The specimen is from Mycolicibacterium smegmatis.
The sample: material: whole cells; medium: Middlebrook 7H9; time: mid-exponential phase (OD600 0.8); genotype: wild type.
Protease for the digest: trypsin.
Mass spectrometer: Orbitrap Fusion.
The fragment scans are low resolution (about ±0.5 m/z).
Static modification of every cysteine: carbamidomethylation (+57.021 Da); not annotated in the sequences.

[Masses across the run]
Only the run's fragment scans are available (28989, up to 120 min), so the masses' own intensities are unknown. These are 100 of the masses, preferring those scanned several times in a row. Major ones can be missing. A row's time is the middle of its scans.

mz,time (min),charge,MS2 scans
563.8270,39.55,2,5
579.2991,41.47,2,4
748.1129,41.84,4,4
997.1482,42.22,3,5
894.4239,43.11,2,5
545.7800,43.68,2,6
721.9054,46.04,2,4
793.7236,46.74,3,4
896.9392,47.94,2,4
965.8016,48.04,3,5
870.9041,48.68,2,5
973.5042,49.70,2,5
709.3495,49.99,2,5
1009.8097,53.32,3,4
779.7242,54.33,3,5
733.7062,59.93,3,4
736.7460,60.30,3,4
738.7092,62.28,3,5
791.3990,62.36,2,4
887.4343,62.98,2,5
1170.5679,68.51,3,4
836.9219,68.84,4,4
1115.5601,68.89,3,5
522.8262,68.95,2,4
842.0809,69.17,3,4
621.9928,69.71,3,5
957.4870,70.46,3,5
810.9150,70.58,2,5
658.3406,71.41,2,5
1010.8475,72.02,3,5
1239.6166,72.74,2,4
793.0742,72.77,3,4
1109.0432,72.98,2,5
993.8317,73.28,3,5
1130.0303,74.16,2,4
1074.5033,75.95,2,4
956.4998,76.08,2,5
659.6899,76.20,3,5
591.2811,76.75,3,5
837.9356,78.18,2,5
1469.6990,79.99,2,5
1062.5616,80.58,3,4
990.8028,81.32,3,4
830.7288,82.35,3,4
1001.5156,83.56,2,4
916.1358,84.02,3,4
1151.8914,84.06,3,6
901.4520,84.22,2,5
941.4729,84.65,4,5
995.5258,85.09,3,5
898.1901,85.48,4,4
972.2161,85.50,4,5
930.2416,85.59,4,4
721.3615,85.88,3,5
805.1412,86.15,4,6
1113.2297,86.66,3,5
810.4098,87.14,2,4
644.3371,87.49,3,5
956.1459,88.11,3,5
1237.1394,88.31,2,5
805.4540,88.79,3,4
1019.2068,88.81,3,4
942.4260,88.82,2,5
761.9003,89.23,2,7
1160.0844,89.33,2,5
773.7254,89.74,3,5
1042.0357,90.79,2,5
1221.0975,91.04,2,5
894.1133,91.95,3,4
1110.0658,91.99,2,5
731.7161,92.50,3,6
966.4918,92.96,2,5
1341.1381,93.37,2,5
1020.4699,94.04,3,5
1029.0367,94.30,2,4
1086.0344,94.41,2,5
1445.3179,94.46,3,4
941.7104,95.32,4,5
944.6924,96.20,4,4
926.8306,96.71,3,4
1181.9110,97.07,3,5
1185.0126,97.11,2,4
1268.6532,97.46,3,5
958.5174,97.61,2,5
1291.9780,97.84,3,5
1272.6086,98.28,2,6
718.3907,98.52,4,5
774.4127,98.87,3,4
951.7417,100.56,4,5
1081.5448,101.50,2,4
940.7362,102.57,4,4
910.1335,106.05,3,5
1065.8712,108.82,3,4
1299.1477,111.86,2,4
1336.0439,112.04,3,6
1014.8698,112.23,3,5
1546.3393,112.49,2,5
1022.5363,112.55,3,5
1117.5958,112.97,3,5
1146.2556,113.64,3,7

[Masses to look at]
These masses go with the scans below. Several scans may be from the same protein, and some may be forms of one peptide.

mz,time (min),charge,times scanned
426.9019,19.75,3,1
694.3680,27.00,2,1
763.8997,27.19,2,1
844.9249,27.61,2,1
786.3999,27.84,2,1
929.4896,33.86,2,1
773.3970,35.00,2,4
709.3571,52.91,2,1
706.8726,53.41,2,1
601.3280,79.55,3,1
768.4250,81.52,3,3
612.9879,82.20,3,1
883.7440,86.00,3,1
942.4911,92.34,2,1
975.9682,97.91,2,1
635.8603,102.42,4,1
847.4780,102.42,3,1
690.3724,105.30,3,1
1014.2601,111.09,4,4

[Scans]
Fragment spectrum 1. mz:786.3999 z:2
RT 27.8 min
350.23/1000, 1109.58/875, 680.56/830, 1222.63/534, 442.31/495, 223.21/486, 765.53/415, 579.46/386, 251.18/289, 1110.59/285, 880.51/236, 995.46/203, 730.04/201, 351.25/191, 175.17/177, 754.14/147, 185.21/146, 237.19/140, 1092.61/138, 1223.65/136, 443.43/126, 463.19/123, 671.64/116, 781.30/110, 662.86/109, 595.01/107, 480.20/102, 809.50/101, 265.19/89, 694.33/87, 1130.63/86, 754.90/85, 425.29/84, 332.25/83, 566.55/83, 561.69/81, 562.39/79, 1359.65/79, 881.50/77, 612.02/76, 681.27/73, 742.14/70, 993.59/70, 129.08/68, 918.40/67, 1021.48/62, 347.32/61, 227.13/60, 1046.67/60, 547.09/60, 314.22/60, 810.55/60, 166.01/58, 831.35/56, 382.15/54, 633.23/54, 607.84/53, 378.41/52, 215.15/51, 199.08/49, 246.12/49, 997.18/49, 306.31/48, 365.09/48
Fragment assignments: 175.17 is y_1; 442.31 is y_4; 579.46 is y_5; 765.53 is y_7; 880.51 is y_8; 995.46 is y_9; 1109.58 is y_10; 1222.63 is y_11; 612.02 is y_11 2+; 1359.65 is y_12; 680.56 is y_12 2+; 730.04 is y_13 2+; 350.23 is b_3; 993.59 is b_9; 1130.63 is b_10; 425.29 is y_4-NH3; 562.39 is y_5-NH3; 1092.61 is y_10-NH3; 332.25 is b_3-H2O; 185.21 is a_2; 351.25 is b_3 isotope; 443.43 is y_4 isotope; 881.50 is y_8 isotope; 1110.59 is y_10 isotope; 1223.65 is y_11 isotope
Ranking:
1. IVHINDDGEHPGLR (very high)
From: Ferredoxin-dependent glutamate synthase 1 (MSMEG_3225, A0QXA1)

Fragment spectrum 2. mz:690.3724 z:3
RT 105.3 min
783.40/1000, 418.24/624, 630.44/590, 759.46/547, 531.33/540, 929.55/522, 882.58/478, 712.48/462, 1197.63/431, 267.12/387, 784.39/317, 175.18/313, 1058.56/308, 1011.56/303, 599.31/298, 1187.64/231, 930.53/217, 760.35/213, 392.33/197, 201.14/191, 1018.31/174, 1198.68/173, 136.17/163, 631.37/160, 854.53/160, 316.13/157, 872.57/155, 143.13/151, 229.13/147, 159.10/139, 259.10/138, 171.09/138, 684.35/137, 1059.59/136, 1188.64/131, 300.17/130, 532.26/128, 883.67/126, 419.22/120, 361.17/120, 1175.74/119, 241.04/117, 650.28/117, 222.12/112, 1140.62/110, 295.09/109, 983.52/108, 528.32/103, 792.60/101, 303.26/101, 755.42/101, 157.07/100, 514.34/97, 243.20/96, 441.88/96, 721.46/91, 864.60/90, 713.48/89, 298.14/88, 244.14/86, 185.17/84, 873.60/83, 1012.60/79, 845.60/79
Fragment assignments: 175.18 is y_1; 361.17 is y_2; 418.24 is y_3; 531.33 is y_4; 630.44 is y_5; 759.46 is y_6; 872.57 is y_7; 929.55 is y_8; 1058.56 is y_9; 1187.64 is y_10; 528.32 is b_4; 300.17 is b_5 2+; 712.48 is b_6; 783.40 is b_7; 392.33 is b_7 2+; 882.58 is b_8; 441.88 is b_8 2+; 1011.56 is b_9; 1140.62 is b_10; 1197.63 is b_11; 514.34 is y_4-NH3; 864.60 is b_8-H2O; 755.42 is a_7; 599.31 is b_5 or b_11 2+; 854.53 is y_7-H2O or a_8; 159.10 is imm. W; 419.22 is y_3 isotope; 532.26 is y_4 isotope; 631.37 is y_5 isotope; 713.48 is b_6 isotope; 760.35 is y_6 isotope; 784.39 is b_7 isotope; 873.60 is y_7 isotope; 883.67 is b_8 isotope; 930.53 is y_8 isotope; 1012.60 is b_9 isotope; 1059.59 is y_9 isotope; 1188.64 is y_10 isotope; 1198.68 is b_11 isotope
Ranking:
1. ERIEAIAVEEGLEVLGWR (very high)
From: Ferredoxin-dependent glutamate synthase 1 (MSMEG_3225, A0QXA1)

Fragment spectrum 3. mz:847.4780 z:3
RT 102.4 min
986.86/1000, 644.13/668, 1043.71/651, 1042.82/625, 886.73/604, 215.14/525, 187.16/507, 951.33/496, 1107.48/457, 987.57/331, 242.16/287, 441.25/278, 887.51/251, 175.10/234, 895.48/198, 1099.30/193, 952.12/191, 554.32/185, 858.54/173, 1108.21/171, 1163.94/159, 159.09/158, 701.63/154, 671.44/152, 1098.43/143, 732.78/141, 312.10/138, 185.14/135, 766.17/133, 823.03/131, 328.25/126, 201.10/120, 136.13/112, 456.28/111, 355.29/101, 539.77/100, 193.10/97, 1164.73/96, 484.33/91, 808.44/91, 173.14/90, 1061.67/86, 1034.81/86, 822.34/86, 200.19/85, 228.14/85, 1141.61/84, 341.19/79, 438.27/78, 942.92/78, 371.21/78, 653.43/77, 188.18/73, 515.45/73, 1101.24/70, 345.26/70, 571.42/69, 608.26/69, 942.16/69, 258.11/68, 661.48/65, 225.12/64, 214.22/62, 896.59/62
Fragment assignments: 175.10 is y_1; 371.21 is y_3; 484.33 is y_4; 539.77 is y_9 2+; 608.26 is y_10 2+; 644.13 is y_11 2+; 701.63 is y_12 2+; 766.17 is y_13 2+; 822.34 is y_14 2+; 886.73 is y_16 2+; 951.33 is y_17 2+; 986.86 is y_18 2+; 1042.82 is y_19 2+; 1107.48 is y_20 2+; 1163.94 is y_21 2+; 215.14 is b_2; 328.25 is b_3; 456.28 is b_4; 1061.67 is y_9-NH3; 942.16 is y_17-H2O 2+; 438.27 is b_4-H2O; 808.44 is b_8-H2O; 187.16 is a_2
Ranking:
1. TLIQLAEGALEDAHPVRLELPVR (very high)
From: Ferredoxin-dependent glutamate synthase 1 (MSMEG_3225, A0QXA1)

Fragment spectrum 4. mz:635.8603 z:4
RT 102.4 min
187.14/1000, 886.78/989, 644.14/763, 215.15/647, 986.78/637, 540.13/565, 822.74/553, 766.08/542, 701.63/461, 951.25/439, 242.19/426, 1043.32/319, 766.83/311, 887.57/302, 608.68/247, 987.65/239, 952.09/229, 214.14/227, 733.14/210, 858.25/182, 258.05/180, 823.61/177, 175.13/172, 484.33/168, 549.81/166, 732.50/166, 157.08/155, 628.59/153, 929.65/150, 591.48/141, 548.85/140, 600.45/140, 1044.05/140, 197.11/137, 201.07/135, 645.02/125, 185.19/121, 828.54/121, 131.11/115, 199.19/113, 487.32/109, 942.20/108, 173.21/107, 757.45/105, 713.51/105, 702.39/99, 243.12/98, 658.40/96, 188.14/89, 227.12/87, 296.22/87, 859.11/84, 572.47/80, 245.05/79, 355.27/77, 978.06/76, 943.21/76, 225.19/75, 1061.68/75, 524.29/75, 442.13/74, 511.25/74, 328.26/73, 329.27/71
The same neutral mass as scan 3, in a different charge state and at about the same time. The peaks in common include that scan's y_11 2+, y_12 2+, y_13 2+, y_14 2+, y_16 2+, y_17 2+, y_18 2+ and y_19 2+.
Fragment assignments: 175.13 is y_1; 484.33 is y_4; 442.13 is y_7 2+; 540.13 is y_9 2+; 644.14 is y_11 2+; 701.63 is y_12 2+; 766.08 is y_13 2+; 511.25 is y_13 3+; 822.74 is y_14 2+; 548.85 is y_14 3+; 858.25 is y_15 2+; 572.47 is y_15 3+; 886.78 is y_16 2+; 591.48 is y_16 3+; 951.25 is y_17 2+; 986.78 is y_18 2+; 658.40 is y_18 3+; 1043.32 is y_19 2+; 215.15 is b_2; 328.26 is b_3; 157.08 is y_1-H2O; 1061.68 is y_9-NH3; 942.20 is y_17-H2O 2+; 197.11 is b_2-H2O; 187.14 is a_2
Ranking:
1. TLIQLAEGALEDAHPVRLELPVR (very high)
From: Ferredoxin-dependent glutamate synthase 1 (MSMEG_3225, A0QXA1)

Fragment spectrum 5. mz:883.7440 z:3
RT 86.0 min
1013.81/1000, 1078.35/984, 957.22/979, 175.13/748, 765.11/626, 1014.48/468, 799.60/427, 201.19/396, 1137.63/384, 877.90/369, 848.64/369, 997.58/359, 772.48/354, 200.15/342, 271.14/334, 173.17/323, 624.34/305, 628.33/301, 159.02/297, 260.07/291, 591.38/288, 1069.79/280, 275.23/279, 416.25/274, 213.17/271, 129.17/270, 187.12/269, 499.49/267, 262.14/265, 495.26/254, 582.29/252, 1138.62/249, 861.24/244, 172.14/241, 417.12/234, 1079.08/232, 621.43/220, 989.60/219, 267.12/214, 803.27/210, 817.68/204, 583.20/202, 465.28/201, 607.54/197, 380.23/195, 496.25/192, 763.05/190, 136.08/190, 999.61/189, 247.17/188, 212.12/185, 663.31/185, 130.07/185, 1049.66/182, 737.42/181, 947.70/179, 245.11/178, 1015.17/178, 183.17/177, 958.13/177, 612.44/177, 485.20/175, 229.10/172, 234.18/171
Fragment assignments: 175.13 is y_1; 591.38 is y_10 2+; 763.05 is y_13 2+; 957.22 is y_17 2+; 1013.81 is y_18 2+; 1078.35 is y_19 2+; 765.11 is y_20 3+; 245.11 is b_2; 495.26 is b_4; 624.34 is b_5; 737.42 is b_6; 877.90 is parent-H2O 3+
Ranking:
1. EDIHELFAAVNNDTDRDVASFDR (high)
From: DUF4194 domain-containing protein (MSMEG_0369, A0QPE4)

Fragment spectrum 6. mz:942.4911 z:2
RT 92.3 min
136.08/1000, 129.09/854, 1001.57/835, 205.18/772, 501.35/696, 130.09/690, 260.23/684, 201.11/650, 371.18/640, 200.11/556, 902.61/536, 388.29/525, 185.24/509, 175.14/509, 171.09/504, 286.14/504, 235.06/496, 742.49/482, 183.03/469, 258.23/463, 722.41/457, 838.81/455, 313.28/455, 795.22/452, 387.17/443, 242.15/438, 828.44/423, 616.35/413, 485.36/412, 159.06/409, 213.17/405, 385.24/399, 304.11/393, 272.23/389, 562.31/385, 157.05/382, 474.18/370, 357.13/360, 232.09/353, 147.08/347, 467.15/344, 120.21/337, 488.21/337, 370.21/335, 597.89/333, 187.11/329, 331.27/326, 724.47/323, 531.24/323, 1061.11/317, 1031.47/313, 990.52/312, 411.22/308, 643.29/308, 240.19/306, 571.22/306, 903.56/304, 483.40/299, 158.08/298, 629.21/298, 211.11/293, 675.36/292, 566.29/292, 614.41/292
Fragment assignments: 147.08 is y_1; 260.23 is y_2; 388.29 is y_3; 501.35 is y_4; 616.35 is y_5; 902.61 is y_8; 1001.57 is y_9; 205.18 is b_2; 304.11 is b_3; 129.09 is y_1-H2O; 483.40 is y_4-H2O; 187.11 is b_2-H2O; 286.14 is b_3-H2O; 136.08 is imm. Y; 903.56 is y_8 isotope
Ranking:
1. FGVTSDYLVNATDIQIK (very high)
From: Ferredoxin-dependent glutamate synthase 1 (MSMEG_3225, A0QXA1)

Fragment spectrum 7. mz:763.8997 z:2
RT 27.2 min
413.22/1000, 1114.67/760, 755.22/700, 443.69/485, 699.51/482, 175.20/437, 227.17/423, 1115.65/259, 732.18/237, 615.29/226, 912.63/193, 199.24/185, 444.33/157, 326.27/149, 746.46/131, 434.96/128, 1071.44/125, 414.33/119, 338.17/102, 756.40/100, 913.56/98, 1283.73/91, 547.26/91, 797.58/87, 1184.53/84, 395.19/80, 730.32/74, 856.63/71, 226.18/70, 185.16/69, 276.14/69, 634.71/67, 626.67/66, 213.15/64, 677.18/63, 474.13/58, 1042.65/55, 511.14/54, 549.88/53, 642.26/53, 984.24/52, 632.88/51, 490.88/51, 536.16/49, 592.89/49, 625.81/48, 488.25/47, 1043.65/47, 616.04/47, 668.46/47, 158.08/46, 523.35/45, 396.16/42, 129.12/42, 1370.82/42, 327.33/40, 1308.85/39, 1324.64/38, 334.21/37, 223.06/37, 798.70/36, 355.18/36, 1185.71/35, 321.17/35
Fragment assignments: 175.20 is y_1; 276.14 is y_2; 413.22 is y_3; 615.29 is y_5; 730.32 is y_6; 443.69 is y_7 2+; 227.17 is b_2; 326.27 is b_3; 797.58 is b_7; 912.63 is b_8; 1114.67 is b_10; 158.08 is y_1-NH3; 395.19 is y_3-H2O; 434.96 is y_7-H2O 2+; 1071.44 is y_9-NH3; 1184.53 is y_10-NH3; 1283.73 is y_11-NH3; 199.24 is a_2; 1324.64 is a_12; 755.22 is parent-H2O 2+; 414.33 is y_3 isotope; 798.70 is b_7 isotope; 913.56 is b_8 isotope; 1115.65 is b_10 isotope; 1185.71 is y_10-NH3 isotope
Ranking:
1. ILVLSDRDSDHTR (very high)
From: Ferredoxin-dependent glutamate synthase 1 (MSMEG_3225, A0QXA1)

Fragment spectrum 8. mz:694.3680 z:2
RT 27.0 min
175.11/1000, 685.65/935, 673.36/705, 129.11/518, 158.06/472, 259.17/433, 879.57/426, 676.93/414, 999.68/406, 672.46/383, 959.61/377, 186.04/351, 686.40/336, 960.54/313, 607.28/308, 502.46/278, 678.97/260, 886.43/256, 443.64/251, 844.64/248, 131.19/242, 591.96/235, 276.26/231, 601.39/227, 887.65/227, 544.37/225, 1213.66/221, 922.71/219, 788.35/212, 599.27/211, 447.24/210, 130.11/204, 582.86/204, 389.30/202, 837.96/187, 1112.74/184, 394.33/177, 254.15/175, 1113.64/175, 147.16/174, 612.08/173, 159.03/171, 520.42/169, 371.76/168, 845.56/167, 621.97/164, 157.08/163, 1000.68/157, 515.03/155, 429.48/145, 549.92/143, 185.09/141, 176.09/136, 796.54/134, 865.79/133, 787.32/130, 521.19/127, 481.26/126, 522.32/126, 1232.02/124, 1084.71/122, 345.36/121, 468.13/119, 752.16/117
Fragment assignments: 175.11 is y_1; 276.26 is y_2; 389.30 is y_3; 502.46 is y_4; 601.39 is y_5; 844.64 is y_7; 959.61 is y_8; 429.48 is b_4; 544.37 is b_5; 673.36 is b_6; 787.32 is b_7; 886.43 is b_8; 999.68 is b_9; 1112.74 is b_10; 1213.66 is b_11; 131.19 is a_2; 685.65 is parent-H2O 2+; 845.56 is y_7 isotope; 1000.68 is b_9 isotope
Ranking:
1. SANRDENVLITR (very high)
From: DUF4194 domain-containing protein (MSMEG_0369, A0QPE4)

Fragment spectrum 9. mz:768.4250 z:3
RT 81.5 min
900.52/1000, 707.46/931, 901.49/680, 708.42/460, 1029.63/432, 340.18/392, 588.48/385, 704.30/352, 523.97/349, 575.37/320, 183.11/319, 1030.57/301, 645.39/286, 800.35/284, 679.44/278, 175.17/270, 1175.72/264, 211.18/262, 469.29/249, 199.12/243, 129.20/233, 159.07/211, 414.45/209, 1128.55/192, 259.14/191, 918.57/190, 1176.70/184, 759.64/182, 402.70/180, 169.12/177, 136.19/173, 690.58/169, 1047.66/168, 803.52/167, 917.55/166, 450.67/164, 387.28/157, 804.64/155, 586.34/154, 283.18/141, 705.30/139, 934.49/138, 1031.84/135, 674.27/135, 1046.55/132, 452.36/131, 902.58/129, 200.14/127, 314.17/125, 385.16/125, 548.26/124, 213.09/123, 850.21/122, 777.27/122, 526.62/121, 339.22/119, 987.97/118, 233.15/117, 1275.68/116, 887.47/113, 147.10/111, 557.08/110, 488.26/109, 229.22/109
Fragment assignments: 175.17 is y_1; 488.26 is y_4; 575.37 is y_5; 704.30 is y_6; 803.52 is y_7; 900.52 is y_8; 1029.63 is y_9; 1128.55 is y_10; 159.07 is b_2; 707.46 is b_7; 917.55 is b_9; 1046.55 is b_10; 523.97 is b_10 2+; 1175.72 is b_11; 588.48 is b_11 2+; 800.35 is b_15 2+; 259.14 is y_2-NH3; 679.44 is a_7; 402.70 is b_8 2+ or y_7 2+; 705.30 is y_6 isotope; 708.42 is b_7 isotope; 901.49 is y_8 isotope; 1030.57 is y_9 isotope; 1176.70 is b_11 isotope
Ranking:
1. TGVRPPVPLEEVEPVESIVTR (very high)
From: Ferredoxin-dependent glutamate synthase 1 (MSMEG_3225, A0QXA1)

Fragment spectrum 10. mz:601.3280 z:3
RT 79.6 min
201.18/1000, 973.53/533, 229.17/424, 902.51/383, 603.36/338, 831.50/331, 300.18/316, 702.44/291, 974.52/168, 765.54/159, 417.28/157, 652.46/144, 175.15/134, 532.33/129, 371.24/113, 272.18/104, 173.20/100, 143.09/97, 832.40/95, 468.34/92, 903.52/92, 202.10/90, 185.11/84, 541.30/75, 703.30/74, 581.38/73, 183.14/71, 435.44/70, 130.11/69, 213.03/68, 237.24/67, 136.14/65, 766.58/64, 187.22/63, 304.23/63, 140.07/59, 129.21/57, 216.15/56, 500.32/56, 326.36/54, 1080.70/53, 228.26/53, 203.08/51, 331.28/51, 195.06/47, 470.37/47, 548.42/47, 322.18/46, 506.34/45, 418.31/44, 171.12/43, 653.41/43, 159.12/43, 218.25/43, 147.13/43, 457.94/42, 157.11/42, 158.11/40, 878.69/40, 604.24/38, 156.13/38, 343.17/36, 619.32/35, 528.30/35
Fragment assignments: 147.13 is y_1; 218.25 is y_2; 331.28 is y_3; 468.34 is y_4; 581.38 is y_5; 652.46 is y_6; 765.54 is y_7; 878.69 is y_8; 1080.70 is y_10; 129.21 is y_1-H2O; 130.11 is y_1-NH3; 201.18 is y_2-NH3; 213.03 is b_2-H2O; 136.14 is imm. Y; 653.41 is y_6 isotope; 766.58 is y_7 isotope
Ranking:
1. ETLNTYDSILALHLAK (very high)
From: DUF4194 domain-containing protein (MSMEG_0369, A0QPE4)

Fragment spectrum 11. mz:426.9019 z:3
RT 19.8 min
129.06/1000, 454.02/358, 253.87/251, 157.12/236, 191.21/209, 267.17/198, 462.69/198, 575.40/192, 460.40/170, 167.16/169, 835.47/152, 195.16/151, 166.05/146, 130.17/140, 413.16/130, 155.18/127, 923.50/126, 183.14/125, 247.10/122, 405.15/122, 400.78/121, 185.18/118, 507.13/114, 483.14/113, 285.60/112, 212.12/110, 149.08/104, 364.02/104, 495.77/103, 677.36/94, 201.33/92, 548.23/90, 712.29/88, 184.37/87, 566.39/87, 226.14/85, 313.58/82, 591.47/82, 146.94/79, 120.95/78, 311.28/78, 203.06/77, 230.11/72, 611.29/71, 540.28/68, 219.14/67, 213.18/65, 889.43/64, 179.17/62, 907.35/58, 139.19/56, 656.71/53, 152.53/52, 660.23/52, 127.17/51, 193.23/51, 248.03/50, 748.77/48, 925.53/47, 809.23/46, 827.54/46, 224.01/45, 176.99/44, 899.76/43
Fragment assignments: 460.40 is y_4; 575.40 is y_5; 712.29 is y_6; 923.50 is y_8; 462.69 is y_8 2+; 611.29 is y_11 2+; 157.12 is b_2; 454.02 is b_9 2+; 139.19 is b_2-H2O; 889.43 is b_9-NH3; 129.06 is a_2
Ranking:
1. GVAKPNHDSVVR (very high)
From: Ferredoxin-dependent glutamate synthase 1 (MSMEG_3225, A0QXA1)

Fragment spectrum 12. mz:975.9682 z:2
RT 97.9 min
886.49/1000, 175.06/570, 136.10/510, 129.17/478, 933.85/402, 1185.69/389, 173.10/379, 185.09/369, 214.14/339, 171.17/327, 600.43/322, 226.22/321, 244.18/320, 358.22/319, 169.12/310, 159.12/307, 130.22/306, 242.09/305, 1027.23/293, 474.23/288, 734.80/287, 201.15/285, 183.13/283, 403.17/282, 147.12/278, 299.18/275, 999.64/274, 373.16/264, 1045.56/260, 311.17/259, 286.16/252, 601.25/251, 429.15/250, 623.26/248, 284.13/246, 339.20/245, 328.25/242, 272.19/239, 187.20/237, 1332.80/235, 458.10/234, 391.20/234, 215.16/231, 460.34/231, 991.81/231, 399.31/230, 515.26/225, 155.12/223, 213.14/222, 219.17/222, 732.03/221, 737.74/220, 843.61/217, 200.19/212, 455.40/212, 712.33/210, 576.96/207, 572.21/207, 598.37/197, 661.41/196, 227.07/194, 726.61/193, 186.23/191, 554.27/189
Fragment assignments: 403.17 is y_3; 474.23 is y_4; 886.49 is y_8; 999.64 is y_9; 1185.69 is y_11; 391.20 is b_4; 572.21 is y_5-NH3; 185.09 is b_2-H2O; 373.16 is b_4-H2O; 175.06 is y_1 or a_2; 286.16 is y_2-H2O or b_3-H2O
Ranking:
1. SDTSIDFDALPSIDAVER (high)
From: DUF4194 domain-containing protein (MSMEG_0369, A0QPE4)

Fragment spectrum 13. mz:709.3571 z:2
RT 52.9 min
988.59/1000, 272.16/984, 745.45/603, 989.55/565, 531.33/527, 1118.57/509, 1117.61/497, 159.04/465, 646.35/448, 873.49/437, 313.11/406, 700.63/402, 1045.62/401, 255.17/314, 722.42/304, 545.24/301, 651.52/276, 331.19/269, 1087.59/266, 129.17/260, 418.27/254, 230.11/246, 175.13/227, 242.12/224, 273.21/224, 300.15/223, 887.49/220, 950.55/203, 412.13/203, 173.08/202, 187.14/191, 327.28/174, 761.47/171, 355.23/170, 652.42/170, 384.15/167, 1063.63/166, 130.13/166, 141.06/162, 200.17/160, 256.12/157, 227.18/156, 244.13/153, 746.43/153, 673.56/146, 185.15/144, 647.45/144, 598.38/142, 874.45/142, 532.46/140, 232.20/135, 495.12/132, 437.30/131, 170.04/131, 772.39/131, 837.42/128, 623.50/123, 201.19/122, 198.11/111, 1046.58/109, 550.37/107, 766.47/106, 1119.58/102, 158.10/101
Fragment assignments: 175.13 is y_1; 232.20 is y_2; 418.27 is y_3; 531.33 is y_4; 646.35 is y_5; 745.45 is y_6; 873.49 is y_7; 437.30 is y_7 2+; 988.59 is y_8; 1087.59 is y_9; 623.50 is y_11 2+; 173.08 is b_2; 230.11 is b_3; 331.19 is b_4; 545.24 is b_6; 772.39 is b_8; 887.49 is b_9; 158.10 is y_1-NH3; 313.11 is b_4-H2O; 412.13 is b_5-H2O; 700.63 is parent-H2O 2+; 159.04 is imm. W; 532.46 is y_4 isotope; 647.45 is y_5 isotope; 746.43 is y_6 isotope; 874.45 is y_7 isotope; 989.55 is y_8 isotope
Ranking:
1. DGGTVDKVDIWGR (very high)
From: Small ribosomal subunit protein bS6 (rpsF, A0R7F9)

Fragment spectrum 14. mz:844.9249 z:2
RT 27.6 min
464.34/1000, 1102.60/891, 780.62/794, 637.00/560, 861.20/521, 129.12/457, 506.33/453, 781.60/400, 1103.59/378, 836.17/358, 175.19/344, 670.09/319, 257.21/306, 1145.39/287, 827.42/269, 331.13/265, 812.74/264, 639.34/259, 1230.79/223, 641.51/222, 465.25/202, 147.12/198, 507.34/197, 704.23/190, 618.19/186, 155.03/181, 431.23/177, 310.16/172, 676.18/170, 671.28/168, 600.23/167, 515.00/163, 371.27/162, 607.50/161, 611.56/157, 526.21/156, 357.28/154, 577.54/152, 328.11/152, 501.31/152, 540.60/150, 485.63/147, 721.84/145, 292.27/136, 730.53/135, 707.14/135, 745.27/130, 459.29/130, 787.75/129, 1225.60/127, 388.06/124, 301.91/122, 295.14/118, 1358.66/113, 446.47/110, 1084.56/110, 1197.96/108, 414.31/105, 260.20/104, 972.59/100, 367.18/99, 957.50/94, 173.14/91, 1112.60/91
Fragment assignments: 147.12 is y_1; 310.16 is y_2; 367.18 is y_3; 464.34 is y_4; 577.54 is y_5; 1102.60 is y_11; 1230.79 is y_12; 1358.66 is y_14; 331.13 is b_3; 388.06 is b_4; 459.29 is b_5; 1112.60 is b_12; 1225.60 is b_13; 129.12 is y_1-H2O; 292.27 is y_2-H2O; 371.27 is b_4-NH3; 175.19 is a_2; 431.23 is a_5; 1084.56 is y_11-H2O or a_12; 836.17 is parent-H2O 2+; 465.25 is y_4 isotope; 1103.59 is y_11 isotope
Ranking:
1. MAQGAKPGEGGQLPGYK (very high)
From: Ferredoxin-dependent glutamate synthase 1 (MSMEG_3225, A0QXA1)

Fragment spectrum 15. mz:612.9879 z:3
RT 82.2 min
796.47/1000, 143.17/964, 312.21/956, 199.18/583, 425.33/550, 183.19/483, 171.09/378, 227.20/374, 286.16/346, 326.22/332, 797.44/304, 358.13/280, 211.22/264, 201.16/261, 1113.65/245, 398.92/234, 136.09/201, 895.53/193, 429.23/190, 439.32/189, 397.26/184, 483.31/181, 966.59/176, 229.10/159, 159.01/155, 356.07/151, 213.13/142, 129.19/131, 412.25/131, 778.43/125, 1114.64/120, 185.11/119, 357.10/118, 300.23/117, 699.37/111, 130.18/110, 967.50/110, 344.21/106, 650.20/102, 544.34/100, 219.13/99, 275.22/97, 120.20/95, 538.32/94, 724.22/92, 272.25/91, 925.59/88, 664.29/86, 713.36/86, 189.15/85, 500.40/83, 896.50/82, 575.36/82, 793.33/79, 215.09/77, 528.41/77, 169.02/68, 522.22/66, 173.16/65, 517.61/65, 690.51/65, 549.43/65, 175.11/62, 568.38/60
Fragment assignments: 275.22 is y_3; 412.25 is y_4; 483.31 is y_5; 699.37 is y_7; 796.47 is y_8; 398.92 is y_8 2+; 895.53 is y_9; 966.59 is y_10; 1113.65 is y_11; 171.09 is b_2; 286.16 is b_3; 713.36 is b_14 2+; 129.19 is y_1-H2O; 201.16 is y_2-NH3; 778.43 is y_8-H2O; 439.32 is y_9-H2O 2+; 143.17 is a_2; 120.20 is imm. F; 797.44 is y_8 isotope; 896.50 is y_9 isotope; 967.50 is y_10 isotope; 1114.64 is y_11 isotope
Ranking:
1. GLDLDPIFAVPTDAHGAK (very high)
From: Ferredoxin-dependent glutamate synthase 1 (MSMEG_3225, A0QXA1)

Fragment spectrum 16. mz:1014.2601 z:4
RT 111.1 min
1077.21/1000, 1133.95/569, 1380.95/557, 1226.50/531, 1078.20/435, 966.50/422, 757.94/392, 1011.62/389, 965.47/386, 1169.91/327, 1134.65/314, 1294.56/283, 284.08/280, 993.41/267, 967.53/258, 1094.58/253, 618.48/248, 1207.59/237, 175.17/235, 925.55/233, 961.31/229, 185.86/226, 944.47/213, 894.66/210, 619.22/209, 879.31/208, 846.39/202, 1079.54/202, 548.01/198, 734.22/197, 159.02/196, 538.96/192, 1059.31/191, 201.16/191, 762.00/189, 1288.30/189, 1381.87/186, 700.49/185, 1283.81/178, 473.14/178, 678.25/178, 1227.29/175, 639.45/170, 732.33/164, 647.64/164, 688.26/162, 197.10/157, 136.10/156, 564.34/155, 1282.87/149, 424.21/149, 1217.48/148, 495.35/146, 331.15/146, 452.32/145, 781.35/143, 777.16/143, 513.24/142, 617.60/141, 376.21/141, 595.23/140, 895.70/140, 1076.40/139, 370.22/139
Fragment assignments: 175.17 is y_1; 331.15 is y_2; 925.55 is y_15 2+; 961.31 is y_16 2+; 1011.62 is y_17 2+; 1077.21 is y_18 2+; 1133.95 is y_19 2+; 1226.50 is y_21 2+; 1282.87 is y_22 2+; 1380.95 is y_24 2+; 136.10 is b_2 2+; 846.39 is b_7; 993.41 is b_8; 548.01 is b_9 2+; 1207.59 is b_10; 1294.56 is b_11; 965.47 is a_8
Ranking:
1. NREDEDSFTISPVINAIMTASTITELTQQFEQLRR (high)
From: DUF4194 domain-containing protein (MSMEG_0369, A0QPE4)

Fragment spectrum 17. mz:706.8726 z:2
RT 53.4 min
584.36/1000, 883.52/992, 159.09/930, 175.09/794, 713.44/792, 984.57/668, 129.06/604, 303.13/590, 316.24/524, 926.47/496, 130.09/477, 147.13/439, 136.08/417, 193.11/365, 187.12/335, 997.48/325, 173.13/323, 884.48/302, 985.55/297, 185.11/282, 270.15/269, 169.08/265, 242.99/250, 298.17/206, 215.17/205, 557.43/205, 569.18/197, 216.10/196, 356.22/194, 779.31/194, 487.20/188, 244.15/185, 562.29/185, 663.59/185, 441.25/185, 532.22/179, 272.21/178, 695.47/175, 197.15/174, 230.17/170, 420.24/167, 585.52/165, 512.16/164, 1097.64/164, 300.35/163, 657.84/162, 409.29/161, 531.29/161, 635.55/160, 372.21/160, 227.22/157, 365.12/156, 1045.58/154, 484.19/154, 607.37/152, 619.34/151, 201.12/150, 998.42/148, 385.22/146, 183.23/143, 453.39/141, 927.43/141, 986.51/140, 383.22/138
Fragment assignments: 175.09 is y_1; 487.20 is y_5; 584.36 is y_6; 713.44 is y_7; 883.52 is y_9; 984.57 is y_10; 1097.64 is y_11; 187.12 is b_2; 316.24 is b_3; 926.47 is b_9; 997.48 is b_10; 169.08 is b_2-H2O; 298.17 is b_3-H2O; 569.18 is b_6-H2O; 159.09 is a_2; 585.52 is y_6 isotope; 884.48 is y_9 isotope; 927.43 is b_9 isotope; 985.55 is y_10 isotope; 998.42 is b_10 isotope
Ranking:
1. EGELTGIEPAAAVR (very high)
From: Ferredoxin-dependent glutamate synthase 1 (MSMEG_3225, A0QXA1)

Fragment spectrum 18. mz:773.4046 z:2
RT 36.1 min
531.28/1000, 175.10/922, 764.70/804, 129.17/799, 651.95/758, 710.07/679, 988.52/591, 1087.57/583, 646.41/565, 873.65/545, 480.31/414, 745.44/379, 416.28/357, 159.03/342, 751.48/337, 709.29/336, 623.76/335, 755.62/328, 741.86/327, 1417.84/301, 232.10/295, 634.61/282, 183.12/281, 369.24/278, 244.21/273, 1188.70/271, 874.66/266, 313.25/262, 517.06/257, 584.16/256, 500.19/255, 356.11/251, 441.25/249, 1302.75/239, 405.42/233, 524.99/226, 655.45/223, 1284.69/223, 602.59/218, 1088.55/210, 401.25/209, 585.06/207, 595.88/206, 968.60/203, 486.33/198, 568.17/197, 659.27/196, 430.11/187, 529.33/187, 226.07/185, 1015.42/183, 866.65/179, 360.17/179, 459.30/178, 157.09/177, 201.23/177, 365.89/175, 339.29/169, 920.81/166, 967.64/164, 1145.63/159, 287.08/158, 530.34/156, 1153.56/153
Relative to scan 13, the neutral mass is about 128.10 Da heavier. Recurring here: scan 13's y_2, y_4, y_5, y_6, y_7, y_8, y_9 and y_11 2+. Moved by the same mass: that scan's b_4 to 459.30 (b_5 here), b_9 to 1015.42 (b_10 here).
Fragment assignments: 175.10 is y_1; 232.10 is y_2; 531.28 is y_4; 646.41 is y_5; 745.44 is y_6; 873.65 is y_7; 988.52 is y_8; 1087.57 is y_9; 1188.70 is y_10; 623.76 is y_11 2+; 1302.75 is y_12; 651.95 is y_12 2+; 1417.84 is y_13; 709.29 is y_13 2+; 244.21 is b_2; 459.30 is b_5; 1015.42 is b_10; 157.09 is y_1-H2O; 1284.69 is y_12-H2O; 226.07 is b_2-H2O; 441.25 is b_5-H2O; 655.45 is b_7-H2O; 401.25 is y_3-NH3 or b_8 2+; 764.70 is parent-H2O 2+; 159.03 is imm. W; 874.66 is y_7 isotope; 1088.55 is y_9 isotope
Ranking:
1. KDGGTVDKVDIWGR (very high)
From: Small ribosomal subunit protein bS6 (rpsF, A0R7F9)

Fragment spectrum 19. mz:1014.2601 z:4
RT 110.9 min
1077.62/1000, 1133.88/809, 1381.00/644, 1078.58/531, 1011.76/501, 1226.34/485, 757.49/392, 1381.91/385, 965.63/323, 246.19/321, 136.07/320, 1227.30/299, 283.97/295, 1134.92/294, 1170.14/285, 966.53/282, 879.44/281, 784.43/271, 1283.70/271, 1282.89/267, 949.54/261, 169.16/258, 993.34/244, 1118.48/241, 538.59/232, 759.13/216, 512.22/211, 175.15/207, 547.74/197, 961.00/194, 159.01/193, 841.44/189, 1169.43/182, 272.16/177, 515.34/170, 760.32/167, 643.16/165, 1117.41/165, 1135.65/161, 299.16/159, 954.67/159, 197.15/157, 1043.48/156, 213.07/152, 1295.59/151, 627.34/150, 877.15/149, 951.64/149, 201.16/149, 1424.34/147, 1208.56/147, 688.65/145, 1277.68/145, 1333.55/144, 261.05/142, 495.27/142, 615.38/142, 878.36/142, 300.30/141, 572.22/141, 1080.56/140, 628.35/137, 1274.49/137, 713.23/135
Same precursor as scan 16 and at about the same time. The peaks in common include scan 16's b_9 2+, y_1, y_16 2+, y_17 2+, y_19 2+, y_21 2+, y_22 2+ and y_24 2+.
Fragment assignments: 175.15 is y_1; 572.22 is y_4; 961.00 is y_16 2+; 1011.76 is y_17 2+; 1133.88 is y_19 2+; 1169.43 is y_20 2+; 1226.34 is y_21 2+; 1282.89 is y_22 2+; 1381.00 is y_24 2+; 1424.34 is y_25 2+; 136.07 is b_2 2+; 515.34 is b_4; 759.13 is b_6; 993.34 is b_8; 547.74 is b_9 2+; 951.64 is b_17 2+; 627.34 is b_5-NH3
Ranking:
1. NREDEDSFTISPVINAIMTASTITELTQQFEQLRR (very high)
From: DUF4194 domain-containing protein (MSMEG_0369, A0QPE4)

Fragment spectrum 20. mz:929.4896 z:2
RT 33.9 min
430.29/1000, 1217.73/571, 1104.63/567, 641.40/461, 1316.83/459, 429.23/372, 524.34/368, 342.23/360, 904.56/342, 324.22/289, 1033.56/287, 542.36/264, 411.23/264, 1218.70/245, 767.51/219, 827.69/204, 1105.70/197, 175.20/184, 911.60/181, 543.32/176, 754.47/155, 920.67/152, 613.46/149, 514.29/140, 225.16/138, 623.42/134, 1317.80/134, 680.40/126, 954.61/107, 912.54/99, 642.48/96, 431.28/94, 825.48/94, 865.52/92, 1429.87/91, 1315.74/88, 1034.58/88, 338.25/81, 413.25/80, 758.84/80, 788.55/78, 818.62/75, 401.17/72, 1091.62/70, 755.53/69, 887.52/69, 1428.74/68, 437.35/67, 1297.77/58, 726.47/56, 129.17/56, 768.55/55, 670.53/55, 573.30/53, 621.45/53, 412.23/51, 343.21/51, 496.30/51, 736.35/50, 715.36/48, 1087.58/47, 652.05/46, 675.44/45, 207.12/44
Fragment assignments: 175.20 is y_1; 430.29 is y_4; 680.40 is y_6; 767.51 is y_7; 904.56 is y_8; 1033.56 is y_9; 1104.63 is y_10; 1217.73 is y_11; 1316.83 is y_12; 1429.87 is y_13; 758.84 is y_14 2+; 827.69 is y_15 2+; 342.23 is b_3; 429.23 is b_4; 542.36 is b_5; 641.40 is b_6; 754.47 is b_7; 825.48 is b_8; 954.61 is b_9; 1091.62 is b_10; 1315.74 is b_12; 1428.74 is b_13; 413.25 is y_4-NH3; 887.52 is y_8-NH3; 1087.58 is y_10-NH3; 818.62 is y_15-H2O 2+; 324.22 is b_3-H2O; 411.23 is b_4-H2O; 524.34 is b_5-H2O; 623.42 is b_6-H2O; 736.35 is b_7-H2O; 1297.77 is b_12-H2O; 401.17 is a_4; 514.29 is a_5; 613.46 is a_6; 726.47 is a_7; 920.67 is parent-H2O 2+; 431.28 is y_4 isotope; 642.48 is b_6 isotope; 755.53 is b_7 isotope; 768.55 is y_7 isotope; 1034.58 is y_9 isotope; 1105.70 is y_10 isotope; 1218.70 is y_11 isotope; 1317.80 is y_12 isotope
Ranking:
1. GFHSLVIAEHSHIPASR (very high)
From: N5,N10-methylenetetrahydromethanopterin reductase-related protein (MSMEG_1996, A0QTX2)

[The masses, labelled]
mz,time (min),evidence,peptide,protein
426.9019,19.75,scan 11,GVAKPNHDSVVR,Ferredoxin-dependent glutamate synthase 1 (A0QXA1)
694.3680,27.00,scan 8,SANRDENVLITR,DUF4194 domain-containing protein (A0QPE4)
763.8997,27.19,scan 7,ILVLSDRDSDHTR,Ferredoxin-dependent glutamate synthase 1 (A0QXA1)
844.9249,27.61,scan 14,MAQGAKPGEGGQLPGYK,Ferredoxin-dependent glutamate synthase 1 (A0QXA1)
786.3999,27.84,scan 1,IVHINDDGEHPGLR,Ferredoxin-dependent glutamate synthase 1 (A0QXA1)
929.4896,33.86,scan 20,GFHSLVIAEHSHIPASR,"N5,N10-methylenetetrahydromethanopterin reductase-related protein (A0QTX2)"
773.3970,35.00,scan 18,KDGGTVDKVDIWGR,rpsF
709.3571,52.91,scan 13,DGGTVDKVDIWGR,rpsF
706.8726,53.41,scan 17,EGELTGIEPAAAVR,Ferredoxin-dependent glutamate synthase 1 (A0QXA1)
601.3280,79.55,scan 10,ETLNTYDSILALHLAK,DUF4194 domain-containing protein (A0QPE4)
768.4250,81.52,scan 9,TGVRPPVPLEEVEPVESIVTR,Ferredoxin-dependent glutamate synthase 1 (A0QXA1)
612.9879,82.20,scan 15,GLDLDPIFAVPTDAHGAK,Ferredoxin-dependent glutamate synthase 1 (A0QXA1)
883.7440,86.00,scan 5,EDIHELFAAVNNDTDRDVASFDR,DUF4194 domain-containing protein (A0QPE4)
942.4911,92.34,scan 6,FGVTSDYLVNATDIQIK,Ferredoxin-dependent glutamate synthase 1 (A0QXA1)
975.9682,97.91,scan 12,SDTSIDFDALPSIDAVER,DUF4194 domain-containing protein (A0QPE4)
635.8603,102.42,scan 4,TLIQLAEGALEDAHPVRLELPVR,Ferredoxin-dependent glutamate synthase 1 (A0QXA1)
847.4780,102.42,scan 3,TLIQLAEGALEDAHPVRLELPVR,Ferredoxin-dependent glutamate synthase 1 (A0QXA1)
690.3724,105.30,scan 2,ERIEAIAVEEGLEVLGWR,Ferredoxin-dependent glutamate synthase 1 (A0QXA1)
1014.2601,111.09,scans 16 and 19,NREDEDSFTISPVINAIMTASTITELTQQFEQLRR,DUF4194 domain-containing protein (A0QPE4)

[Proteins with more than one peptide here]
- Scans 1, 2, 3, 4, 6, 7, 9, 11, 14, 15 and 17: 10 peptides of Ferredoxin-dependent glutamate synthase 1 (MSMEG_3225, A0QXA1). These scans cover residues 114-131, 456-467, 576-589, 627-639, 705-718, 864-884, 943-976, 1209-1226 and 1247-1269 of its 1518 residues.
- Scans 5, 8, 10, 12, 16 and 19: 5 peptides of DUF4194 domain-containing protein (MSMEG_0369, A0QPE4). These scans cover residues 2-19, 111-126, 130-164 and 182-216 of its 240 residues.
- Scans 13 and 18: 2 peptides of Small ribosomal subunit protein bS6 (rpsF, A0R7F9). These scans cover residues 26-39 of its 90 residues.